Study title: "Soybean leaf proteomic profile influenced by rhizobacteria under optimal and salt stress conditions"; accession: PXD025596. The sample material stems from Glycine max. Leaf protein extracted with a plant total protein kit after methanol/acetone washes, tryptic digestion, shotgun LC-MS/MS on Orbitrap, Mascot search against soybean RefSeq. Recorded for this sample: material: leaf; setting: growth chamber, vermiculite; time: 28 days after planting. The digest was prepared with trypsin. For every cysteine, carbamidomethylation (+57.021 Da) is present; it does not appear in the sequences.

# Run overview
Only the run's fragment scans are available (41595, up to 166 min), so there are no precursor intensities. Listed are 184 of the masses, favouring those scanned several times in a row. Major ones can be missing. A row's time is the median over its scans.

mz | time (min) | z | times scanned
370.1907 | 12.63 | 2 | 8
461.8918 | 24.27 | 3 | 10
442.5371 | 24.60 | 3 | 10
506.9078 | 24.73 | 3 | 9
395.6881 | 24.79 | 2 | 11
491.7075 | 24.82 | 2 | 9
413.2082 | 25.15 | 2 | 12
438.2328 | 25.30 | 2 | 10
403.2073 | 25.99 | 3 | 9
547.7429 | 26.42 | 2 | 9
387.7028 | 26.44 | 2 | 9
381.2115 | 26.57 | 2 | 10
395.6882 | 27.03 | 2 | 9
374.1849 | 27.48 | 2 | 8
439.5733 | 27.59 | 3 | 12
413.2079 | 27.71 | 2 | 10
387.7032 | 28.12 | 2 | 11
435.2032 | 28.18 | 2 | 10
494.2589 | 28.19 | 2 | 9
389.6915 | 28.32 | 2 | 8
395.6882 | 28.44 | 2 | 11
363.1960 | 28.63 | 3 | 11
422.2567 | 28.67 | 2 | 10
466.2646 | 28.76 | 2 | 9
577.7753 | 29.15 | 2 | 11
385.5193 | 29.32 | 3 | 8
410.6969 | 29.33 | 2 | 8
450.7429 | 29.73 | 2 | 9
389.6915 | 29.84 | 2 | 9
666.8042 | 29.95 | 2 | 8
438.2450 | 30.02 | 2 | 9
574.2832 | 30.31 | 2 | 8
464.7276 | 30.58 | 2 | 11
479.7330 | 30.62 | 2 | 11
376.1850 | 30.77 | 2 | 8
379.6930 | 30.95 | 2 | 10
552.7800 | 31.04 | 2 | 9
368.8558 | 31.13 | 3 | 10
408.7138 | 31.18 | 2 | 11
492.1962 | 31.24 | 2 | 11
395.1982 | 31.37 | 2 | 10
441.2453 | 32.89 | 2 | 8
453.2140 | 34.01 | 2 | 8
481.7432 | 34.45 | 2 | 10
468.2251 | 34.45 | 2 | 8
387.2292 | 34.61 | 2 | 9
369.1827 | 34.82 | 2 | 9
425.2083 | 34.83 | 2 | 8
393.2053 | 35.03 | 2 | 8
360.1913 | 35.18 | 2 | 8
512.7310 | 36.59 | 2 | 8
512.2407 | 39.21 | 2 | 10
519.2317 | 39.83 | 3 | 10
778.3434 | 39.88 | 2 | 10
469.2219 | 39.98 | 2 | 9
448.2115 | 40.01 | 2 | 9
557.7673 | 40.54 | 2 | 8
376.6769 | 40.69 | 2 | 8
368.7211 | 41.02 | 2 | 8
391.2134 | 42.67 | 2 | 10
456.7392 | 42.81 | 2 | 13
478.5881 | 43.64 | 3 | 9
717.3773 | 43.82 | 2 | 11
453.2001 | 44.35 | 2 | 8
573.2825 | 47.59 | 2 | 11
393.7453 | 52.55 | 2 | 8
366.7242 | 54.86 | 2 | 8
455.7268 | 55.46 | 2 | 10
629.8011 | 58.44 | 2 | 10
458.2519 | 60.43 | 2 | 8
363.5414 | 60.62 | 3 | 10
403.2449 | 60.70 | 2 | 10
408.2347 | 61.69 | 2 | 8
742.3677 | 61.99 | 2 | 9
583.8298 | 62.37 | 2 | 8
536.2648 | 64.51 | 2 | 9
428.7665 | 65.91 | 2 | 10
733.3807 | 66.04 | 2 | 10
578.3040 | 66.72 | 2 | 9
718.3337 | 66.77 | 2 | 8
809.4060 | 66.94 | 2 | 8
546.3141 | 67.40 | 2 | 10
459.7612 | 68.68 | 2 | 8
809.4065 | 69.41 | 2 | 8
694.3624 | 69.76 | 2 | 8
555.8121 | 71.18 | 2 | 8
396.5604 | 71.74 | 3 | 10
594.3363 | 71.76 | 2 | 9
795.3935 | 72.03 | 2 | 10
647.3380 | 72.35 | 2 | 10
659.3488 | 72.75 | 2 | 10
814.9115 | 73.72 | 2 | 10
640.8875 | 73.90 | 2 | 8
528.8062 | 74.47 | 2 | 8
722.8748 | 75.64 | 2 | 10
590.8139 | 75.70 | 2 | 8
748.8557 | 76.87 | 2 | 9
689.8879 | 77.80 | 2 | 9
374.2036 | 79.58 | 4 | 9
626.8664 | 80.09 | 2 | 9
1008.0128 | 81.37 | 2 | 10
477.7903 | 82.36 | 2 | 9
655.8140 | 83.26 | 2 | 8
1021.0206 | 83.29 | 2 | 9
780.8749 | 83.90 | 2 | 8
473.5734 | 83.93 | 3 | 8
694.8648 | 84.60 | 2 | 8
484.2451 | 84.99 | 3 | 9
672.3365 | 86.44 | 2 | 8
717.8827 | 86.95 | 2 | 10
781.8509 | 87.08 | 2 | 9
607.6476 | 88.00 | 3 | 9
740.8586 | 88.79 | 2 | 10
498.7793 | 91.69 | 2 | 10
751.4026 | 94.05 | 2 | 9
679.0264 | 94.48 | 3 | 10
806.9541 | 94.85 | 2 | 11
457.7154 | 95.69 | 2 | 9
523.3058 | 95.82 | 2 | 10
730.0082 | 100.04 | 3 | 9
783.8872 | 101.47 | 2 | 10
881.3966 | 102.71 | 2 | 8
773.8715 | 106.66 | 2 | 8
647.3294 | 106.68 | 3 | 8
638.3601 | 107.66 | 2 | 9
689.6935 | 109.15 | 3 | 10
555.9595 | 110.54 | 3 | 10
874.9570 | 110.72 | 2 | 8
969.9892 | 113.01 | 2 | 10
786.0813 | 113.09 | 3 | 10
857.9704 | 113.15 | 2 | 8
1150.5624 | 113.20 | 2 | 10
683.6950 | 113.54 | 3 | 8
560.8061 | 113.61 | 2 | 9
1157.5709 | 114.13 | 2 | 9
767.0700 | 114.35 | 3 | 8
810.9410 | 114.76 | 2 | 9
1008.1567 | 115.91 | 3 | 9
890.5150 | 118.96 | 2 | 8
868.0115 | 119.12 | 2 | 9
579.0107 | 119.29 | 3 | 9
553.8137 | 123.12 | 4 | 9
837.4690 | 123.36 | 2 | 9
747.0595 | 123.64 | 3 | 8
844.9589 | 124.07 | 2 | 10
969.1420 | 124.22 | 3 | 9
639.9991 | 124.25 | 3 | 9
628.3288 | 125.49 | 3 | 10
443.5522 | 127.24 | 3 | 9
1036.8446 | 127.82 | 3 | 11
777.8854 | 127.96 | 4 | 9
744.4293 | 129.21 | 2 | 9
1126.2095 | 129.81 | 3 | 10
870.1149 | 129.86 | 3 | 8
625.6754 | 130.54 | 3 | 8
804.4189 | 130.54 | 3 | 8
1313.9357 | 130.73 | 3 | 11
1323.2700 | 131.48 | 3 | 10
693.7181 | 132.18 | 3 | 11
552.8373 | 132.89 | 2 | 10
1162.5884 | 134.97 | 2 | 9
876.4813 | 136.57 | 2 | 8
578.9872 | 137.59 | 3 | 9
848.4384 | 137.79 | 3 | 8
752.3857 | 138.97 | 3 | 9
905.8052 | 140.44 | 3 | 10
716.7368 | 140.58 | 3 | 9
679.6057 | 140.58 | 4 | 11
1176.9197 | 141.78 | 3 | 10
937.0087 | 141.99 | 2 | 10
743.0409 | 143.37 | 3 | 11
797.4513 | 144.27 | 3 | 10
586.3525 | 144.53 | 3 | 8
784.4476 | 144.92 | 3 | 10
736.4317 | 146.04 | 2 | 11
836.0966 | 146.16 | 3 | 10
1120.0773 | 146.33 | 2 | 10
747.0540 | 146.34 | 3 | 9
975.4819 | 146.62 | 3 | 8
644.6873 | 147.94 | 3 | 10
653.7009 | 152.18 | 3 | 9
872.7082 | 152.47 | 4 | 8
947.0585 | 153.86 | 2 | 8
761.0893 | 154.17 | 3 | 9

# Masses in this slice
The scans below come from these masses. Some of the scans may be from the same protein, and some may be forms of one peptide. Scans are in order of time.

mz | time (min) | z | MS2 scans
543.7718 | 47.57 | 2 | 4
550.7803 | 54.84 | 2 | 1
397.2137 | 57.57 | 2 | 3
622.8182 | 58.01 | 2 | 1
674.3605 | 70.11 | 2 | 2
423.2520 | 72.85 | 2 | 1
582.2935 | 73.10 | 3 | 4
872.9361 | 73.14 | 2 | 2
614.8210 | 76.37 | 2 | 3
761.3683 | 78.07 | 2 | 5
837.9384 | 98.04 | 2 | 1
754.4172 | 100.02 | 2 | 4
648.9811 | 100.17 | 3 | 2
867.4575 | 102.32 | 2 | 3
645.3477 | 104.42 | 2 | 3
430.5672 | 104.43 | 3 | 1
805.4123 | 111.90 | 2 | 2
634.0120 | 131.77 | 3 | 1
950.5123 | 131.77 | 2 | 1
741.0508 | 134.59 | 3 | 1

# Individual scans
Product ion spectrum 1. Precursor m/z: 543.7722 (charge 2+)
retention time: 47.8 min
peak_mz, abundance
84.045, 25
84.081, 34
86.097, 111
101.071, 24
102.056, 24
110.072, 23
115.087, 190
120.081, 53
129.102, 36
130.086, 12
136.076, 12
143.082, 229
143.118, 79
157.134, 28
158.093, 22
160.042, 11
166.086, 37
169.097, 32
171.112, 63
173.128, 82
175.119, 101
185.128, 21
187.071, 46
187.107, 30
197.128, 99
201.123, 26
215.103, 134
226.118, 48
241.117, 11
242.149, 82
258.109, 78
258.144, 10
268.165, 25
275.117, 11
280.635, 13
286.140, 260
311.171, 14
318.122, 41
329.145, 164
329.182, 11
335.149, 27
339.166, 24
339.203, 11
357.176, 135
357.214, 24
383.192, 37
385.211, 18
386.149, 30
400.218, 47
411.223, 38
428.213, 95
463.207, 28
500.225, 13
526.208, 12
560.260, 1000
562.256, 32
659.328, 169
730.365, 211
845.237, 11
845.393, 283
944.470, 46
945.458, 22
Candidates, best first:
1. AAVDAVPQCR: 99%
From: Peroxidase (LOC100817540, A0A0R0JYS9)
Ions assigned:
imm Q-NH3: 84.045
imm Q: 101.071
a2: 115.087
b2: 143.082
internal AV-CO: 143.118
y1-NH3: 158.093
internal AV: 171.112
y1: 175.119
internal DA: 187.071
internal VD-CO: 187.107
internal VP: 197.128
internal VD: 215.103
internal PQ: 226.118
b3: 242.149
internal AVP: 268.165
internal AVD: 286.140
y2-NH3: 318.122
a4: 329.182
y2: 335.149
b4-H2O: 339.166
b4: 357.176
internal DAVP: 383.192
internal PQC: 386.149
a5: 400.218
b5: 428.213
y3: 463.207
y4: 560.260
y5: 659.328
y6: 730.365
y7: 845.393

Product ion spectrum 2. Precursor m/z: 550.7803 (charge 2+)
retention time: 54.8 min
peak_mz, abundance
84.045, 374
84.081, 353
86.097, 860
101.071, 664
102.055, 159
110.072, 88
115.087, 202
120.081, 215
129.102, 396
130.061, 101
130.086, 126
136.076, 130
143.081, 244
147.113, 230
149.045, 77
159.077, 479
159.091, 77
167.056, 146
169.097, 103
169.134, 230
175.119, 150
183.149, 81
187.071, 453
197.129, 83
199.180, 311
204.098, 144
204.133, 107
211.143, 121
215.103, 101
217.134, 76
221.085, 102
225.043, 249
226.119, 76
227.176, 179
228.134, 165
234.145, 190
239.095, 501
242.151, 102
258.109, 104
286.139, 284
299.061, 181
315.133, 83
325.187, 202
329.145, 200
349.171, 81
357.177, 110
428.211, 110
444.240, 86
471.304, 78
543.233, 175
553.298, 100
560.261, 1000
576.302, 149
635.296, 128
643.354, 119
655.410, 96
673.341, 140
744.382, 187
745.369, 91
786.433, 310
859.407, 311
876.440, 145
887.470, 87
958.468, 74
Candidates, best first:
1. AAVDAIPQCR: 99%
From: a variant or close relative of Peroxidase (LOC100817540, A0A0R0JYS9)
Ions assigned:
imm Q-NH3: 84.045
imm L/I: 86.097
imm Q: 101.071
a2: 115.087
b2: 143.081
y1: 175.119
b3: 242.151
internal AVD: 286.139
b4: 357.177
b5: 428.211
y4-NH3: 543.233
y4: 560.261
y5: 673.341
y6: 744.382
y7: 859.407
y8: 958.468

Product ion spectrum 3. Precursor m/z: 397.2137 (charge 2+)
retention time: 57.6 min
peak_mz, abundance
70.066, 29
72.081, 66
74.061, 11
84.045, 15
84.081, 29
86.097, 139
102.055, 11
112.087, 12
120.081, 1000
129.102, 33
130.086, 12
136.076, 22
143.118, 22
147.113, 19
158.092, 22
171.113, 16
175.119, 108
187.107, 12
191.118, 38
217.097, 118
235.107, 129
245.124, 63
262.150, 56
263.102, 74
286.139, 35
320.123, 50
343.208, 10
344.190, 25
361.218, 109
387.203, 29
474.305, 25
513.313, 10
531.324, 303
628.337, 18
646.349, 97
Candidates, best first:
1. FDGLVSR: 99%
From: Peroxidase (LOC100817540, A0A0R0JYS9)
Ions assigned:
imm V: 72.081
imm L/I: 86.097
imm R-NH3: 112.087
imm F: 120.081
internal GL-CO: 143.118
y1-NH3: 158.092
internal GL: 171.113
y1: 175.119
internal VS: 187.107
a2: 235.107
y2-NH3: 245.124
y2: 262.150
b2: 263.102
internal DGL: 286.139
b3: 320.123
y3-H2O: 343.208
y3-NH3: 344.190
y3: 361.218
y4: 474.305
y5-H2O: 513.313
y5: 531.324
y6-H2O: 628.337
y6: 646.349

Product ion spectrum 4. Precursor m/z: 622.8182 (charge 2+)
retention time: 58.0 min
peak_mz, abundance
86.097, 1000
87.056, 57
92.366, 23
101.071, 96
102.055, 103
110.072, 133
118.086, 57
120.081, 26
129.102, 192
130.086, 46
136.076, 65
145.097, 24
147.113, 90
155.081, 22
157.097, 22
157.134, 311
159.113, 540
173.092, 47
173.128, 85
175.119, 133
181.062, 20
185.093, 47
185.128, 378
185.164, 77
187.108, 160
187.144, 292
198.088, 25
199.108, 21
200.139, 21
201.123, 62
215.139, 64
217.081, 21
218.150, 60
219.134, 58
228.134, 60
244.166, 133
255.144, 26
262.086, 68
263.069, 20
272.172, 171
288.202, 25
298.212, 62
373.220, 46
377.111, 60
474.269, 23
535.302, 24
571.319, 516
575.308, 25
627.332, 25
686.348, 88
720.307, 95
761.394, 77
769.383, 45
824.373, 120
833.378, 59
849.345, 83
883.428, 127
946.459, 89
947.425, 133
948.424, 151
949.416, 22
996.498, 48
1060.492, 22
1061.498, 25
Candidates, best first:
1. IAINM[Oxidation]DPTTPR: 99%
From: Peroxidase (LOC100817540, A0A0R0JYS9)
Ions assigned:
imm L/I: 86.097
imm N: 87.056
a2: 157.134
y1: 175.119
b2: 185.128
internal PT: 199.108
internal IN-CO: 200.139
internal IN: 228.134
y2-NH3: 255.144
internal NM[Oxidation]: 262.086
internal M[Oxidation]D: 263.069
y2: 272.172
b3: 298.212
y3: 373.220
internal NM[Oxidation]D: 377.111
y4: 474.269
y5: 571.319
y6: 686.348
y7-CH4SO: 769.383
y7: 833.378
y8-CH4SO: 883.428
y8: 947.425
y8 isotope: 948.424
y9: 1060.492
y9 isotope: 1061.498

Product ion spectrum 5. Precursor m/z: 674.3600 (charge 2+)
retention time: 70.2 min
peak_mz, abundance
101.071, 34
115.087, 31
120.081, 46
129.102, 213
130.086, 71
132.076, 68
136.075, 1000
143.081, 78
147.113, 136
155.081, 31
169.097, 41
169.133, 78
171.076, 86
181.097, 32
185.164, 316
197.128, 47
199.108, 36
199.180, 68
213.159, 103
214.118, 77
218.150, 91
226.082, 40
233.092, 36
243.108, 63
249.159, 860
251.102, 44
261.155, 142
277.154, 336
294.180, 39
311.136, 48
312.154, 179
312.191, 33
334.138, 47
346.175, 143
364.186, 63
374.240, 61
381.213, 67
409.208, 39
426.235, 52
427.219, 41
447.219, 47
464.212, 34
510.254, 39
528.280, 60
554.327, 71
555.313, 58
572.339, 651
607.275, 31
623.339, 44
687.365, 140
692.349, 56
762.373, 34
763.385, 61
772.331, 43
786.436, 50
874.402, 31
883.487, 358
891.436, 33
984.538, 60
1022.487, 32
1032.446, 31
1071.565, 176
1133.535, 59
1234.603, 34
Candidates, best first:
1. IYSTPVDPTLNK: 99%
From: Peroxidase (LOC100817540, A0A0R0JYS9)
Ions assigned:
y1-H2O: 129.102
y1-NH3: 130.086
imm Y: 136.075
y1: 147.113
internal PV-CO: 169.133
internal TP-H2O: 181.097
internal PV: 197.128
internal TP: 199.108
internal YS-H2O: 233.092
a2: 249.159
internal YS: 251.102
y2: 261.155
b2: 277.154
internal PTL-H2O: 294.180
internal PVD: 312.154
internal PTL: 312.191
b3-H2O: 346.175
b3: 364.186
y3: 374.240
internal PVDP: 409.208
internal PTLN: 426.235
internal DPTL: 427.219
b4-H2O: 447.219
internal PVDPT: 510.254
y5-H2O: 554.327
y5-NH3: 555.313
y5: 572.339
internal PVDPTL: 623.339
y6: 687.365
y7: 786.436
y8: 883.487
y9: 984.538
y10: 1071.565

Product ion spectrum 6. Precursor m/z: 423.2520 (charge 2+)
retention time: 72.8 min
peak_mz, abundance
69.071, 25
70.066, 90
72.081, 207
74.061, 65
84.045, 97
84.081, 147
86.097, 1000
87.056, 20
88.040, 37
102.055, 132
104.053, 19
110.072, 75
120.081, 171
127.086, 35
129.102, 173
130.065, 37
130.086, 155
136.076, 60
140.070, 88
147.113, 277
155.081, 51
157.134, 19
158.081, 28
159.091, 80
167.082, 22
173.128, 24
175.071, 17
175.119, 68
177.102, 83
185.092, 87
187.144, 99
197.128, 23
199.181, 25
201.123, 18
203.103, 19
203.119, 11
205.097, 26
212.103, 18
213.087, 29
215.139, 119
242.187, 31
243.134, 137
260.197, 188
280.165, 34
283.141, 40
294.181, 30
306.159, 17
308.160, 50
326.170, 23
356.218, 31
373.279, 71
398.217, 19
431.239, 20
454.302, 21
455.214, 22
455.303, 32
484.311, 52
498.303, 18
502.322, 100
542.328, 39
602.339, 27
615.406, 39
Candidates, best first:
1. ETIEILK: 90%
Ions assigned:
imm T: 74.061
imm E-H2O: 84.045
imm K-NH3: 84.081
imm L/I: 86.097
a1: 102.055
y1-H2O: 129.102
y1-NH3: 130.086
y1: 147.113
internal TI-CO: 187.144
internal TI-H2O: 197.128
a2: 203.103
b2-H2O: 213.087
internal TI: 215.139
y2-H2O: 242.187
internal IE: 243.134
y2: 260.197
b3-H2O: 326.170
internal IEI: 356.218
y3: 373.279
b4-H2O: 455.214
y4-H2O: 484.311
y4: 502.322
y5: 615.406

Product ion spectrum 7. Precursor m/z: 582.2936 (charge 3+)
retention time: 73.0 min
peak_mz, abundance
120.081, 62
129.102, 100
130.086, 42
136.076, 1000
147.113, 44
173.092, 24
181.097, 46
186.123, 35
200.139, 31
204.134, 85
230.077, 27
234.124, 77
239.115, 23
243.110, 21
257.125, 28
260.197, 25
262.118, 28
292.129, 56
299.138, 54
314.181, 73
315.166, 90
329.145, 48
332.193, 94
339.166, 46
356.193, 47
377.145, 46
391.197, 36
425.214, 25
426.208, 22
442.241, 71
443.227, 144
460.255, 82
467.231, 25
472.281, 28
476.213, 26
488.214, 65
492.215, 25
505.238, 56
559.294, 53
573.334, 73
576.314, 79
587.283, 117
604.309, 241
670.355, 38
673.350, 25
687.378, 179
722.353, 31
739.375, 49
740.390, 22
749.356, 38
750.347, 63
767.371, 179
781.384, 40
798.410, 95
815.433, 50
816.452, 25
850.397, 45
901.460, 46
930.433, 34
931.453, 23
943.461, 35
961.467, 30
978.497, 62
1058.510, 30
Candidates, best first:
1. KFDNVYYQNLQQGK: 99%
From: Peroxidase (LOC100817540, A0A0R0JYS9)
Ions assigned:
imm F: 120.081
y1-H2O: 129.102
y1-NH3: 130.086
imm Y: 136.076
y1: 147.113
y2-H2O: 186.123
y2: 204.134
internal DN: 230.077
internal QN: 243.110
internal QQ: 257.125
internal YQ: 292.129
y3-H2O: 314.181
y3-NH3: 315.166
internal DNV: 329.145
y3: 332.193
internal QNL: 356.193
internal FDN: 377.145
b3: 391.197
y4-H2O: 442.241
y4-NH3: 443.227
y4: 460.255
internal FDNV: 476.213
b4-NH3: 488.214
b4: 505.238
y5: 573.334
a5: 576.314
b5-NH3: 587.283
b5: 604.309
y6-NH3: 670.355
y6: 687.378
a6: 739.375
b6-H2O: 749.356
b6-NH3: 750.347
b6: 767.371
y7-NH3: 798.410
y7: 815.433
b7: 930.433
y8-NH3: 961.467
y8: 978.497

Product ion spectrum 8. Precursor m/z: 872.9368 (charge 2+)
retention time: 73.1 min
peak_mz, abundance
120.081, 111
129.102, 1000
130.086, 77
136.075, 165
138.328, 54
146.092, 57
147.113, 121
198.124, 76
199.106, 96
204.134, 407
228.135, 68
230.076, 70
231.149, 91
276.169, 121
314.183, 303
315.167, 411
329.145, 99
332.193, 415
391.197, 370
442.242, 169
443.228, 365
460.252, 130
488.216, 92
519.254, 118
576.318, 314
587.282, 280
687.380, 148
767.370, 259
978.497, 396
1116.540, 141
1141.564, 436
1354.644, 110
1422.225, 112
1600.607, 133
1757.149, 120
The same neutral mass as scan 7, at another charge and at about the same time. Recurring here: scan 7's b3, b6, y1, y2, y3, y4, y6 and y8.
Candidates, best first:
1. KFDNVYYQNLQQGK: 99%
From: Peroxidase (LOC100817540, A0A0R0JYS9)
Ions assigned:
imm F: 120.081
y1-H2O: 129.102
y1-NH3: 130.086
imm Y: 136.075
y1: 147.113
y2: 204.134
internal NL: 228.135
internal DN: 230.076
b2: 276.169
y3-H2O: 314.183
y3-NH3: 315.167
internal DNV: 329.145
y3: 332.193
b3: 391.197
y4-H2O: 442.242
y4-NH3: 443.228
y4: 460.252
b4-NH3: 488.216
internal YQNL: 519.254
b5-NH3: 587.282
y6: 687.380
b6: 767.370
y8: 978.497
y9: 1141.564

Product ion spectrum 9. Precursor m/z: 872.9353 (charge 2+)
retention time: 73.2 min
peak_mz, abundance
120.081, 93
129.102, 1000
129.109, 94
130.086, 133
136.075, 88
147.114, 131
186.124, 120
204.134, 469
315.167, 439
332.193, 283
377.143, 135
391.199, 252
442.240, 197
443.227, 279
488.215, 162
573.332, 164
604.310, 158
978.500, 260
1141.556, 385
Same neutral mass as scan 7, at another charge and at about the same time. Recurring here: scan 7's b3, b5, y1, y2, y3, y5 and y8.
Candidates, best first:
1. KFDNVYYQNLQQGK: 99%
From: Peroxidase (LOC100817540, A0A0R0JYS9)
Ions assigned:
imm F: 120.081
y1-H2O: 129.102
y1-NH3: 130.086
imm Y: 136.075
y1: 147.114
y2-H2O: 186.124
y2: 204.134
y3-NH3: 315.167
y3: 332.193
internal FDN: 377.143
b3: 391.199
y4-H2O: 442.240
y4-NH3: 443.227
b4-NH3: 488.215
y5: 573.332
b5: 604.310
y8: 978.500
y9: 1141.556

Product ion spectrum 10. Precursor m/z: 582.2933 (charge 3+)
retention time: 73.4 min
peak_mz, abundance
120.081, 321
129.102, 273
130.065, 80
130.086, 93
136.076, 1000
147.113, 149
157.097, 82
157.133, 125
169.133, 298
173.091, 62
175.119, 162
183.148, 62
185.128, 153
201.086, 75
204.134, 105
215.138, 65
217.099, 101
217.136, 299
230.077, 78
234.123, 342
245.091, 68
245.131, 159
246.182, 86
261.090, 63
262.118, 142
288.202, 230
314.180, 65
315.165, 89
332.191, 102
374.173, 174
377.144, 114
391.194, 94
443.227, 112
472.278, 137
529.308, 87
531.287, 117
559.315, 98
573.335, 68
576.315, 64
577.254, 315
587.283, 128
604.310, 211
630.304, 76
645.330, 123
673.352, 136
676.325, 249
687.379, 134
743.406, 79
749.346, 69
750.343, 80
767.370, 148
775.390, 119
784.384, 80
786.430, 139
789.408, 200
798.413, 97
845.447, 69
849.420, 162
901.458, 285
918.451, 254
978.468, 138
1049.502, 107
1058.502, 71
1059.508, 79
Same precursor as scan 7 and at about the same time. The peaks in common include scan 7's b3, b5, b6, y1, y2, y3, y5 and y6.
Candidates, best first:
1. KFDNVYYQNLQQGK: 99%
From: Peroxidase (LOC100817540, A0A0R0JYS9)
Ions assigned:
imm F: 120.081
y1-H2O: 129.102
y1-NH3: 130.086
imm Y: 136.076
y1: 147.113
y2: 204.134
y3-H2O: 314.180
y3-NH3: 315.165
y3: 332.191
b3-NH3: 374.173
internal FDN: 377.144
b3: 391.194
y4-NH3: 443.227
y5: 573.335
a5: 576.315
b5-NH3: 587.283
b5: 604.310
y6: 687.379
b6-NH3: 750.343
b6: 767.370
y7-NH3: 798.413
b8: 1058.502
b8 isotope: 1059.508
Apparently also in the isolation window: KGESDLPGLTDVEKPR (3+), giving y1 175.119, y4 529.308, b6 630.304, y6 743.406, b8 784.384

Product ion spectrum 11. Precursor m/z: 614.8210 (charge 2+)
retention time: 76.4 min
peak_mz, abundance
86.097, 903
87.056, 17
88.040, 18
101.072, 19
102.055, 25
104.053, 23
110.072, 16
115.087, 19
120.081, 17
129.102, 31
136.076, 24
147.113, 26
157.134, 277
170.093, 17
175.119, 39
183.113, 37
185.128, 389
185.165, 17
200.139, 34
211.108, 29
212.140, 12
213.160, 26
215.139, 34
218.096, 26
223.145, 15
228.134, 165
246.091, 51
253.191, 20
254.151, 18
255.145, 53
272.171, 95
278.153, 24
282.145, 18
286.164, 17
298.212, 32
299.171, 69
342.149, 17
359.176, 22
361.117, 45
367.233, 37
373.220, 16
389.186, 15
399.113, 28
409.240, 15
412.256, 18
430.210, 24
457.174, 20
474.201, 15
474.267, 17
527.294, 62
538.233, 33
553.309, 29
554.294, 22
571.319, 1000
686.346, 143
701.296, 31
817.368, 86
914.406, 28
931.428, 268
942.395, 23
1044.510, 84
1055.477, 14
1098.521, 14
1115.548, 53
Against scan 4, the neutral mass is about 15.99 Da lighter. Shared peaks include that scan's b2, b3, y1, y2, y3, y4, y5 and y6. Moved by the same mass: that scan's y8 to 931.428, y9 to 1044.510.
Candidates, best first:
1. IAINMDPTTPR: 99%
From: Peroxidase (LOC100817540, A0A0R0JYS9)
Ions assigned:
imm L/I: 86.097
imm N: 87.056
imm D: 88.040
imm M: 104.053
a2: 157.134
y1: 175.119
b2: 185.128
internal IN-CO: 200.139
internal NM-CO: 218.096
internal IN: 228.134
internal NM: 246.091
y2-NH3: 255.145
y2: 272.171
y5++: 286.164
b3: 298.212
internal AIN: 299.171
internal INM: 359.176
internal NMD: 361.117
y3: 373.220
b4: 412.256
internal AINM: 430.210
internal INMD: 474.201
y4: 474.267
y5-H2O: 553.309
y5-NH3: 554.294
y5: 571.319
y6: 686.346
y8-NH3: 914.406
y8: 931.428
y9: 1044.510
y10-NH3: 1098.521
y10: 1115.548

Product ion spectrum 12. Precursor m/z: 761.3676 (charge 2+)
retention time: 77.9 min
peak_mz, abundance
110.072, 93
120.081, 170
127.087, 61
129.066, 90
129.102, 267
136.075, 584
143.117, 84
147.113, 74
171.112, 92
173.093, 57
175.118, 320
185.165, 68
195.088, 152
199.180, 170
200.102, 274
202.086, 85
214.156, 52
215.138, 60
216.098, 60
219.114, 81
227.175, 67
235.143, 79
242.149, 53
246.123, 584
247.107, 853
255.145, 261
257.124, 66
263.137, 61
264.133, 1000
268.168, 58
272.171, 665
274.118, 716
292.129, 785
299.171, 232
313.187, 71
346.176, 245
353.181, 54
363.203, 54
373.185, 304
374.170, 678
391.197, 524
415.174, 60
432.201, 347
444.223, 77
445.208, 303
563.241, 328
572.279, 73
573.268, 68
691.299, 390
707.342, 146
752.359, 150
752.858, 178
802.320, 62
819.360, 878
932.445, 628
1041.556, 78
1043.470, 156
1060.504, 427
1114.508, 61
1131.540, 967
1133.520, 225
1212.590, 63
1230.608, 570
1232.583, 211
Candidates, best first:
1. QYVAQLQQMCPR: 99%
From: Peroxidase (LOC100817540, A0A0R0JYS9)
Ions assigned:
imm Y: 136.075
internal VA-CO: 143.117
internal VA: 171.112
y1: 175.118
internal AQ: 200.102
internal QL-CO: 214.156
internal YV-CO: 235.143
internal QL: 242.149
y2-NH3: 255.145
internal QQ: 257.124
internal YV: 263.137
a2: 264.133
y2: 272.171
b2-H2O: 274.118
b2: 292.129
internal VAQ: 299.171
internal AQL: 313.187
a3: 363.203
b3-H2O: 373.185
b3-NH3: 374.170
b3: 391.197
y3-NH3: 415.174
y3: 432.201
b4-H2O: 444.223
b4-NH3: 445.208
y4: 563.241
b5-H2O: 572.279
b5-NH3: 573.268
y5: 691.299
precursor-H2O++: 752.359
precursor-NH3++: 752.858
y6: 819.360
y7: 932.445
y8-NH3: 1043.470
y8: 1060.504
y9-NH3: 1114.508
y9: 1131.540
y10: 1230.608

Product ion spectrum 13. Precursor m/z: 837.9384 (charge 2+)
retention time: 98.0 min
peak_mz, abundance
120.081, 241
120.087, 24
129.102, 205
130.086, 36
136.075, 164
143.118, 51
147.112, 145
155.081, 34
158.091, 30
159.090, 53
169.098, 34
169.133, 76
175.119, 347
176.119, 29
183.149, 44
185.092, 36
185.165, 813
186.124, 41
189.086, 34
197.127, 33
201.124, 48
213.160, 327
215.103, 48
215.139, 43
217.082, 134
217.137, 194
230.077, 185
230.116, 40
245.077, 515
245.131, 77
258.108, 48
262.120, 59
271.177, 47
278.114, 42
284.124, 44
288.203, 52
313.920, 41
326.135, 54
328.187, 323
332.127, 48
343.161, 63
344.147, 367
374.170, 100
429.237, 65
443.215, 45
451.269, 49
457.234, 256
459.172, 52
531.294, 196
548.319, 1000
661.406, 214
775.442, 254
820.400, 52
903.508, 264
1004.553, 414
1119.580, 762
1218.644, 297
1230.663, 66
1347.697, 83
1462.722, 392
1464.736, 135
Candidates, best first:
1. LVDEVDTQNLPYIR: 99%
From: 2-hydroxyisoflavanone synthase (IFS2, Q9SWR5)
Ions assigned:
imm Y: 136.075
y1-NH3: 158.091
y1: 175.119
a2: 185.165
internal DT-CO: 189.086
b2: 213.160
internal VD: 215.103
internal DT: 217.082
internal TQ: 230.116
internal DE: 245.077
y2-NH3: 271.177
y2: 288.203
internal VDE-H2O: 326.135
b3: 328.187
internal VDE: 344.147
a4: 429.237
internal VDEV: 443.215
y3: 451.269
b4: 457.234
internal DEVD: 459.172
y4-NH3: 531.294
y4: 548.319
y5: 661.406
y6: 775.442
y7: 903.508
y8: 1004.553
y9: 1119.580
y10: 1218.644
y11: 1347.697
y12: 1462.722

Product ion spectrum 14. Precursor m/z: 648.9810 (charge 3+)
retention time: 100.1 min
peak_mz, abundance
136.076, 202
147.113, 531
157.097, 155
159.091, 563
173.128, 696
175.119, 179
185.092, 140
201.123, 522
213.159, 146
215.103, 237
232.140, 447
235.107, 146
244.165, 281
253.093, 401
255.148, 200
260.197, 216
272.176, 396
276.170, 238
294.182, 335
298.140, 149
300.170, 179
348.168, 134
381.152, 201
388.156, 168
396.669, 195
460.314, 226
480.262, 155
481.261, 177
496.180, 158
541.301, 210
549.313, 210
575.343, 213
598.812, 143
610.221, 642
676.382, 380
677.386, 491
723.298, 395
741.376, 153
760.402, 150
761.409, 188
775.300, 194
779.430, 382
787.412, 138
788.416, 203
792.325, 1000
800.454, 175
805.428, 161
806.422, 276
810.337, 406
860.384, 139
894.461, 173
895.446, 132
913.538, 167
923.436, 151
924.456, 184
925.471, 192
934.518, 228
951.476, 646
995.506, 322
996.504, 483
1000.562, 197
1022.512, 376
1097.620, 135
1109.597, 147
Candidates, best first:
1. DHQDNLSLAGDGFDTVIK: 99%
From: Peroxidase (LOC100817540, A0A0R0JYS9)
Ions assigned:
y1: 147.113
b2: 253.093
y2: 260.197
b3: 381.152
b7-H2O++: 396.669
y4: 460.314
b4: 496.180
y5: 575.343
b5: 610.221
b6: 723.298
y7-H2O: 761.409
y7: 779.430
b7-H2O: 792.325
b7: 810.337
y8: 894.461
y9: 951.476
y10: 1022.512

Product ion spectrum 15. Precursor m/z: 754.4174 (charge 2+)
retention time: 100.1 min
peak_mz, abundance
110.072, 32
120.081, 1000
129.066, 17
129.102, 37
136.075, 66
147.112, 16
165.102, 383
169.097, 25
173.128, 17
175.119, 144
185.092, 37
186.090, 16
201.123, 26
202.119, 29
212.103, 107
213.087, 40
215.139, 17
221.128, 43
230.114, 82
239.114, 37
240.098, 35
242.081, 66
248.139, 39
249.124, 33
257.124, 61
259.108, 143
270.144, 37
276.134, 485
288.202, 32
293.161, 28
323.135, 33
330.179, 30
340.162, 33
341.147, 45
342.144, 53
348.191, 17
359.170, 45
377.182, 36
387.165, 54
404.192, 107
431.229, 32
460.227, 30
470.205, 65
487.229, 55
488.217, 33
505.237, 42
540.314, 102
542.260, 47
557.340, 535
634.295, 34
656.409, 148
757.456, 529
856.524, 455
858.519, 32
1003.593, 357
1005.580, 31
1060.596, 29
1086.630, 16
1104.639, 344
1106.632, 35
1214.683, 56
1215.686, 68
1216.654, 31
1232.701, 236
Candidates, best first:
1. FQQTFVTVPATLR: 99%
From: Peroxidase (LOC100817540, A0A0R0JYS9)
Ions assigned:
imm F: 120.081
internal PA: 169.097
internal VT-CO: 173.128
y1: 175.119
internal VT: 201.123
internal QT-CO: 202.119
internal QT-H2O: 212.103
internal TL: 215.139
internal TF-CO: 221.128
internal QT: 230.114
a2: 248.139
internal TF: 249.124
internal QQ: 257.124
b2-NH3: 259.108
internal PAT: 270.144
b2: 276.134
y2: 288.202
internal TFV-H2O: 330.179
internal TFV: 348.191
internal QTF-H2O: 359.170
internal QTF: 377.182
b3-NH3: 387.165
b3: 404.192
b4-H2O: 487.229
b4-NH3: 488.217
b4: 505.237
y5-NH3: 540.314
y5: 557.340
b5-H2O: 634.295
y6: 656.409
y7: 757.456
y8: 856.524
y9: 1003.593
y10-H2O: 1086.630
y10: 1104.639
y11-H2O: 1214.683
y11-H2O isotope: 1215.686
y11: 1232.701

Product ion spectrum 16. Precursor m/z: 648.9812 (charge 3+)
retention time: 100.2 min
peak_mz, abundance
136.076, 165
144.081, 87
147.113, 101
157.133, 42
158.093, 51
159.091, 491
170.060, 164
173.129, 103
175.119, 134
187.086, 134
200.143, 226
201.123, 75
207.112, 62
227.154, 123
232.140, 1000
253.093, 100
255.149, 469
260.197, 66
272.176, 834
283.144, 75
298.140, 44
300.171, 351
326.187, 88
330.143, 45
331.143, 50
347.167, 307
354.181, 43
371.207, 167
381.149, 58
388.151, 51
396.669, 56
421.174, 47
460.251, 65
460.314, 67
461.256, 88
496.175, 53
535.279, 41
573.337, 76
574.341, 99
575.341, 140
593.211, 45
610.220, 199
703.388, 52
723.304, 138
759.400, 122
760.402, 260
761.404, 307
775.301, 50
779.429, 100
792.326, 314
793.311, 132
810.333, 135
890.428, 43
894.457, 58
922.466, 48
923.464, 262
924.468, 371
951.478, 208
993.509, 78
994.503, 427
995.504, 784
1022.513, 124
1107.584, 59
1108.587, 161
The same precursor as scan 14 and at about the same time. Shared peaks include that scan's y1, y2, y4, y5, y7, y8, y9 and y10.
Candidates, best first:
1. DHQDNLSLAGDGFDTVIK: 99%
From: Peroxidase (LOC100817540, A0A0R0JYS9)
Ions assigned:
y1: 147.113
b2: 253.093
y2: 260.197
b3: 381.149
b7-H2O++: 396.669
y4: 460.314
b4: 496.175
y5: 575.341
b5: 610.220
b6: 723.304
y7: 779.429
b7-H2O: 792.326
b7-NH3: 793.311
b7: 810.333
y8: 894.457
y9: 951.478
y10: 1022.513

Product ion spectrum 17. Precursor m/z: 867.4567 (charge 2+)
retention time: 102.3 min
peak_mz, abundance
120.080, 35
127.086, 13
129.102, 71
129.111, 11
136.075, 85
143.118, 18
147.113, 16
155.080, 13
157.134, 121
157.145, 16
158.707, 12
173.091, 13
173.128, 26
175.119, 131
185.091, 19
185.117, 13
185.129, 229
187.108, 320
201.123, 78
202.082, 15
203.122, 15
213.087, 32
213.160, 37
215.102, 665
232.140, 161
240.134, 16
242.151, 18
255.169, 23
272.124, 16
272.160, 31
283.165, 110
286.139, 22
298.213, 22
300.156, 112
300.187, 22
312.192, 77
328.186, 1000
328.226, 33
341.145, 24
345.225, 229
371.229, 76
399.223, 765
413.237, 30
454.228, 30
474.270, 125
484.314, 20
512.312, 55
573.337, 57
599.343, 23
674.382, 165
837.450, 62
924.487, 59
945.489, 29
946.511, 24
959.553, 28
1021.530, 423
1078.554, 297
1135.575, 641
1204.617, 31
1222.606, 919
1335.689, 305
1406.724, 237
Candidates, best first:
1. DVIALSGGPSYTVELGR: 99%
From: Peroxidase (LOC100817540, A0A0R0JYS9)
Ions assigned:
internal GP-CO: 127.086
imm Y: 136.075
internal GP: 155.080
internal IA-CO: 157.134
internal LS-CO: 173.128
y1: 175.119
internal PS: 185.091
internal IA: 185.129
a2: 187.108
internal LS: 201.123
internal SGG: 202.082
internal VI: 213.160
b2: 215.102
y2: 232.140
internal ALS: 272.160
internal IAL: 298.213
internal ELG: 300.156
b3: 328.186
y3: 345.225
a4: 371.229
b4: 399.223
y8-NH3++: 454.228
y4: 474.270
a5: 484.314
b5: 512.312
y5: 573.337
b6: 599.343
y6: 674.382
y7: 837.450
y8: 924.487
y9: 1021.530
y10: 1078.554
y11: 1135.575
y12: 1222.606
y13: 1335.689
y14: 1406.724

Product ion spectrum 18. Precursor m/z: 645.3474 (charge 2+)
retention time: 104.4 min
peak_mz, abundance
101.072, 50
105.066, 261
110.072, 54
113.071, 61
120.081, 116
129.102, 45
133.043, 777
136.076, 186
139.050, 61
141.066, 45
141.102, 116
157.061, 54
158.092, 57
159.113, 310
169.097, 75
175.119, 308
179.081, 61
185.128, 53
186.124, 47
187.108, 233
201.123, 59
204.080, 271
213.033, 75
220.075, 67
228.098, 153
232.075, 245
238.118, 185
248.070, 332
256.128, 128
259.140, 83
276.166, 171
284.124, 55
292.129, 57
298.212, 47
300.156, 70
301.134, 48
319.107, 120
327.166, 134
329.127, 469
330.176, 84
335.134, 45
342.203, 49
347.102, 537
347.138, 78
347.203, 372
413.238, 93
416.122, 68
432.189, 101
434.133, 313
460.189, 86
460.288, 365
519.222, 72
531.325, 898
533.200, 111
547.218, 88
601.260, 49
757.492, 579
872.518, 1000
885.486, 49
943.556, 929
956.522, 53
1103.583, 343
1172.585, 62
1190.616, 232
Candidates, best first:
1. VSCADILALATR: 95%
2. VSCADIIALATR: 5%
From: Peroxidase (LOC100817540, A0A0R0JYS9)
Ions assigned (top candidate):
imm C(cam): 133.043
y1-NH3: 158.092
a2: 159.113
b2-H2O: 169.097
y1: 175.119
internal LA: 185.128
b2: 187.108
internal CA-CO: 204.080
internal SC-CO: 220.075
internal CA: 232.075
internal SC: 248.070
y2-NH3: 259.140
y2: 276.166
internal ILA: 298.212
internal ADI: 300.156
internal SCA: 319.107
b3-H2O: 329.127
y3-NH3: 330.176
internal DIL: 342.203
internal CAD: 347.102
b3: 347.138
y3: 347.203
internal ADIL: 413.238
internal SCAD: 434.133
internal CADI: 460.189
y4: 460.288
y5: 531.325
b5: 533.200
y7: 757.492
y8: 872.518
y9: 943.556
y10: 1103.583
y11: 1190.616

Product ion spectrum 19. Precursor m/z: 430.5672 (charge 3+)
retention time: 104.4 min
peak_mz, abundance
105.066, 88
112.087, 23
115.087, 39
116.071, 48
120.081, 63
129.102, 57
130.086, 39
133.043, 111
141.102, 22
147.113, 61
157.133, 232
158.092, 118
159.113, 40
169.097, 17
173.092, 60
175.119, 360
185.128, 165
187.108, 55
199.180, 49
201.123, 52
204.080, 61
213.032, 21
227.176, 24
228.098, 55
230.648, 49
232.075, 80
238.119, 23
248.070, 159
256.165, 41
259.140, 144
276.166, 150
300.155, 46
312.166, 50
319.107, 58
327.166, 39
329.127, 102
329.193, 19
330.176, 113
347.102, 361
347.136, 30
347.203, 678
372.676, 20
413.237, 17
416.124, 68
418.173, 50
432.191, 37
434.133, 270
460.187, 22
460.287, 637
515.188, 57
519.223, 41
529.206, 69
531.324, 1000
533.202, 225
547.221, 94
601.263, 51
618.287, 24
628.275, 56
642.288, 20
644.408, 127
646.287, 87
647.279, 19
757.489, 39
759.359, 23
The same neutral mass as scan 18, at another charge and at about the same time. Recurring here: scan 18's b3, b5, y1, y2, y3, y4, y5 and y7.
Candidates, best first:
1. VSCADILALATR: 95%
2. VSCADIIALATR: 5%
From: Peroxidase (LOC100817540, A0A0R0JYS9)
Ions assigned (top candidate):
imm R-NH3: 112.087
imm C(cam): 133.043
internal LA-CO: 157.133
y1-NH3: 158.092
a2: 159.113
b2-H2O: 169.097
internal AT: 173.092
y1: 175.119
internal LA: 185.128
b2: 187.108
internal IL-CO: 199.180
internal CA-CO: 204.080
internal IL: 227.176
y4++: 230.648
internal CA: 232.075
internal SC: 248.070
internal ALA: 256.165
y2-NH3: 259.140
y2: 276.166
internal ADI: 300.155
internal SCA: 319.107
b3-H2O: 329.127
y3-H2O: 329.193
y3-NH3: 330.176
internal CAD: 347.102
b3: 347.136
y3: 347.203
internal ADIL: 413.237
b4: 418.173
internal SCAD: 434.133
internal CADI: 460.187
y4: 460.287
b5-H2O: 515.188
y5: 531.324
b5: 533.202
a6: 618.287
b6-H2O: 628.275
y6: 644.408
b6: 646.287
y7: 757.489

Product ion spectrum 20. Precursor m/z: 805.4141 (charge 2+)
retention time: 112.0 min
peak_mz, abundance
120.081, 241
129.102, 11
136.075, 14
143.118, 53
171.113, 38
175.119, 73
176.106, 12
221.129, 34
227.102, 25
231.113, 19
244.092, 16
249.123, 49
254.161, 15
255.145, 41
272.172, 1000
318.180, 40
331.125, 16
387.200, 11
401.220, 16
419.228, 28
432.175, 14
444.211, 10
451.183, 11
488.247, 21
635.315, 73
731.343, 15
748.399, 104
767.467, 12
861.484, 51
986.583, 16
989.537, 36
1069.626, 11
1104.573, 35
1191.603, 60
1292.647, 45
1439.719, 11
Candidates, best first:
1. GLFTSDQILFTDPR: 99%
From: Peroxidase (LOC100817540, A0A0R0JYS9)
Ions assigned:
imm F: 120.081
a2: 143.118
b2: 171.113
y1: 175.119
internal FT-CO: 221.129
internal FT-H2O: 231.113
internal DQ: 244.092
internal FT: 249.123
y2-H2O: 254.161
y2-NH3: 255.145
y2: 272.172
b3: 318.180
internal SDQ: 331.125
y3: 387.200
b4-H2O: 401.220
b4: 419.228
internal TSDQ: 432.175
internal SDQI: 444.211
internal FTSD: 451.183
y4: 488.247
y5: 635.315
y6: 748.399
y7: 861.484
y8: 989.537
y9: 1104.573
y10: 1191.603
y11: 1292.647
y12: 1439.719

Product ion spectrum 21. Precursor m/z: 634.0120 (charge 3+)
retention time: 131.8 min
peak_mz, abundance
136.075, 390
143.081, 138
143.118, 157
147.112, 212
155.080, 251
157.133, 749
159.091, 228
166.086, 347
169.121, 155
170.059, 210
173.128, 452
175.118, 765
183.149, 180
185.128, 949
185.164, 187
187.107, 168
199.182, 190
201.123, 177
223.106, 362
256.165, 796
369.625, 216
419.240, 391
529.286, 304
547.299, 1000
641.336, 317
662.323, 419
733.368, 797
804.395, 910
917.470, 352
Candidates, best first:
1. LAAIGEDLLSIAADQPFR: 99%
From: ABC1 atypical kinase-like domain-containing protein (GLYMA_06G145700, A0A0R0JN23)
Ions assigned:
internal AA: 143.081
a2: 157.133
internal LS-CO: 173.128
y1: 175.118
b2: 185.128
internal LS: 201.123
b3: 256.165
y3: 419.240
y4-H2O: 529.286
y4: 547.299
y5: 662.323
y6: 733.368
y7: 804.395

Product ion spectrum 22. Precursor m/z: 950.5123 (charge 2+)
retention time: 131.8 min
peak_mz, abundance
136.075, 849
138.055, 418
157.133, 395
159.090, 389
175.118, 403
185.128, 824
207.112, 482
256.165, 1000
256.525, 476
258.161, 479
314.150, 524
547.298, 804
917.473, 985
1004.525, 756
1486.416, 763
The same neutral mass as scan 21, in a different charge state and at about the same time. Shared peaks include scan 21's b2, b3, y1 and y4.
Candidates, best first:
1. LAAIGEDLLSIAADQPFR: 90%
From: ABC1 atypical kinase-like domain-containing protein (GLYMA_06G145700, A0A0R0JN23)
Ions assigned:
a2: 157.133
y1: 175.118
b2: 185.128
b3: 256.165
y4: 547.298
y8: 917.473

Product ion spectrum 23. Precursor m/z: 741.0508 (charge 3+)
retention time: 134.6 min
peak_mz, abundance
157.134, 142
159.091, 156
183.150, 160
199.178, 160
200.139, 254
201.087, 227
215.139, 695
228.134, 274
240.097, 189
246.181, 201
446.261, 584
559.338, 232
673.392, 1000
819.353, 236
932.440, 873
Candidates, best first:
1. KAPYEDDLVEQFLNIAEVK: 90%
From: Carboxypeptidase (LOC100777309, A0A0R0JCA1)
Ions assigned:
b2: 200.139
internal AE: 201.087
internal LN: 228.134
y2: 246.181
y4: 446.261
y5: 559.338
y6: 673.392
b7: 819.353
b8: 932.440

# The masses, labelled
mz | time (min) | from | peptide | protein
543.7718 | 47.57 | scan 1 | AAVDAVPQCR | Peroxidase (A0A0R0JYS9)
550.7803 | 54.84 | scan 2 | AAVDAIPQCR | a variant or close relative of Peroxidase (A0A0R0JYS9)
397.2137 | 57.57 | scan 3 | FDGLVSR | Peroxidase (A0A0R0JYS9)
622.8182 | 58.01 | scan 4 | IAINM[Oxidation]DPTTPR | Peroxidase (A0A0R0JYS9)
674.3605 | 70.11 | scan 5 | IYSTPVDPTLNK | Peroxidase (A0A0R0JYS9)
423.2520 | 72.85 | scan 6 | ETIEILK | -
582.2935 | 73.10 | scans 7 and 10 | KFDNVYYQNLQQGK | Peroxidase (A0A0R0JYS9)
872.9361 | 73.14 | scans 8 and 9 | KFDNVYYQNLQQGK | Peroxidase (A0A0R0JYS9)
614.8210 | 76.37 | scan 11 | IAINMDPTTPR | Peroxidase (A0A0R0JYS9)
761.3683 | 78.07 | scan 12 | QYVAQLQQMCPR | Peroxidase (A0A0R0JYS9)
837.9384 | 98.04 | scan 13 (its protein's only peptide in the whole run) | LVDEVDTQNLPYIR | IFS2 (rests on one peptide)
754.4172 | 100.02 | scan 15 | FQQTFVTVPATLR | Peroxidase (A0A0R0JYS9)
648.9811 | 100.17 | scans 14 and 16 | DHQDNLSLAGDGFDTVIK | Peroxidase (A0A0R0JYS9)
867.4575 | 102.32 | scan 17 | DVIALSGGPSYTVELGR | Peroxidase (A0A0R0JYS9)
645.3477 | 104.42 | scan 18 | VSCADILALATR | Peroxidase (A0A0R0JYS9)
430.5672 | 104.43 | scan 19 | VSCADILALATR | Peroxidase (A0A0R0JYS9)
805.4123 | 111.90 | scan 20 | GLFTSDQILFTDPR | Peroxidase (A0A0R0JYS9)
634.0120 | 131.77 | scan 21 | LAAIGEDLLSIAADQPFR | ABC1 atypical kinase-like domain-containing protein (A0A0R0JN23)
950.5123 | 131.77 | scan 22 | LAAIGEDLLSIAADQPFR | ABC1 atypical kinase-like domain-containing protein (A0A0R0JN23)
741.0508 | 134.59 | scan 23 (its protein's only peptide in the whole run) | KAPYEDDLVEQFLNIAEVK | Carboxypeptidase (A0A0R0JCA1) (rests on one peptide)

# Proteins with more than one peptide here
- Scans 1, 2, 3, 4, 5, 7, 8, 9, 10, 11, 12, 14, 15, 16, 17, 18, 19 and 20: 12 peptides of Peroxidase (LOC100817540, A0A0R0JYS9) or of its close relatives.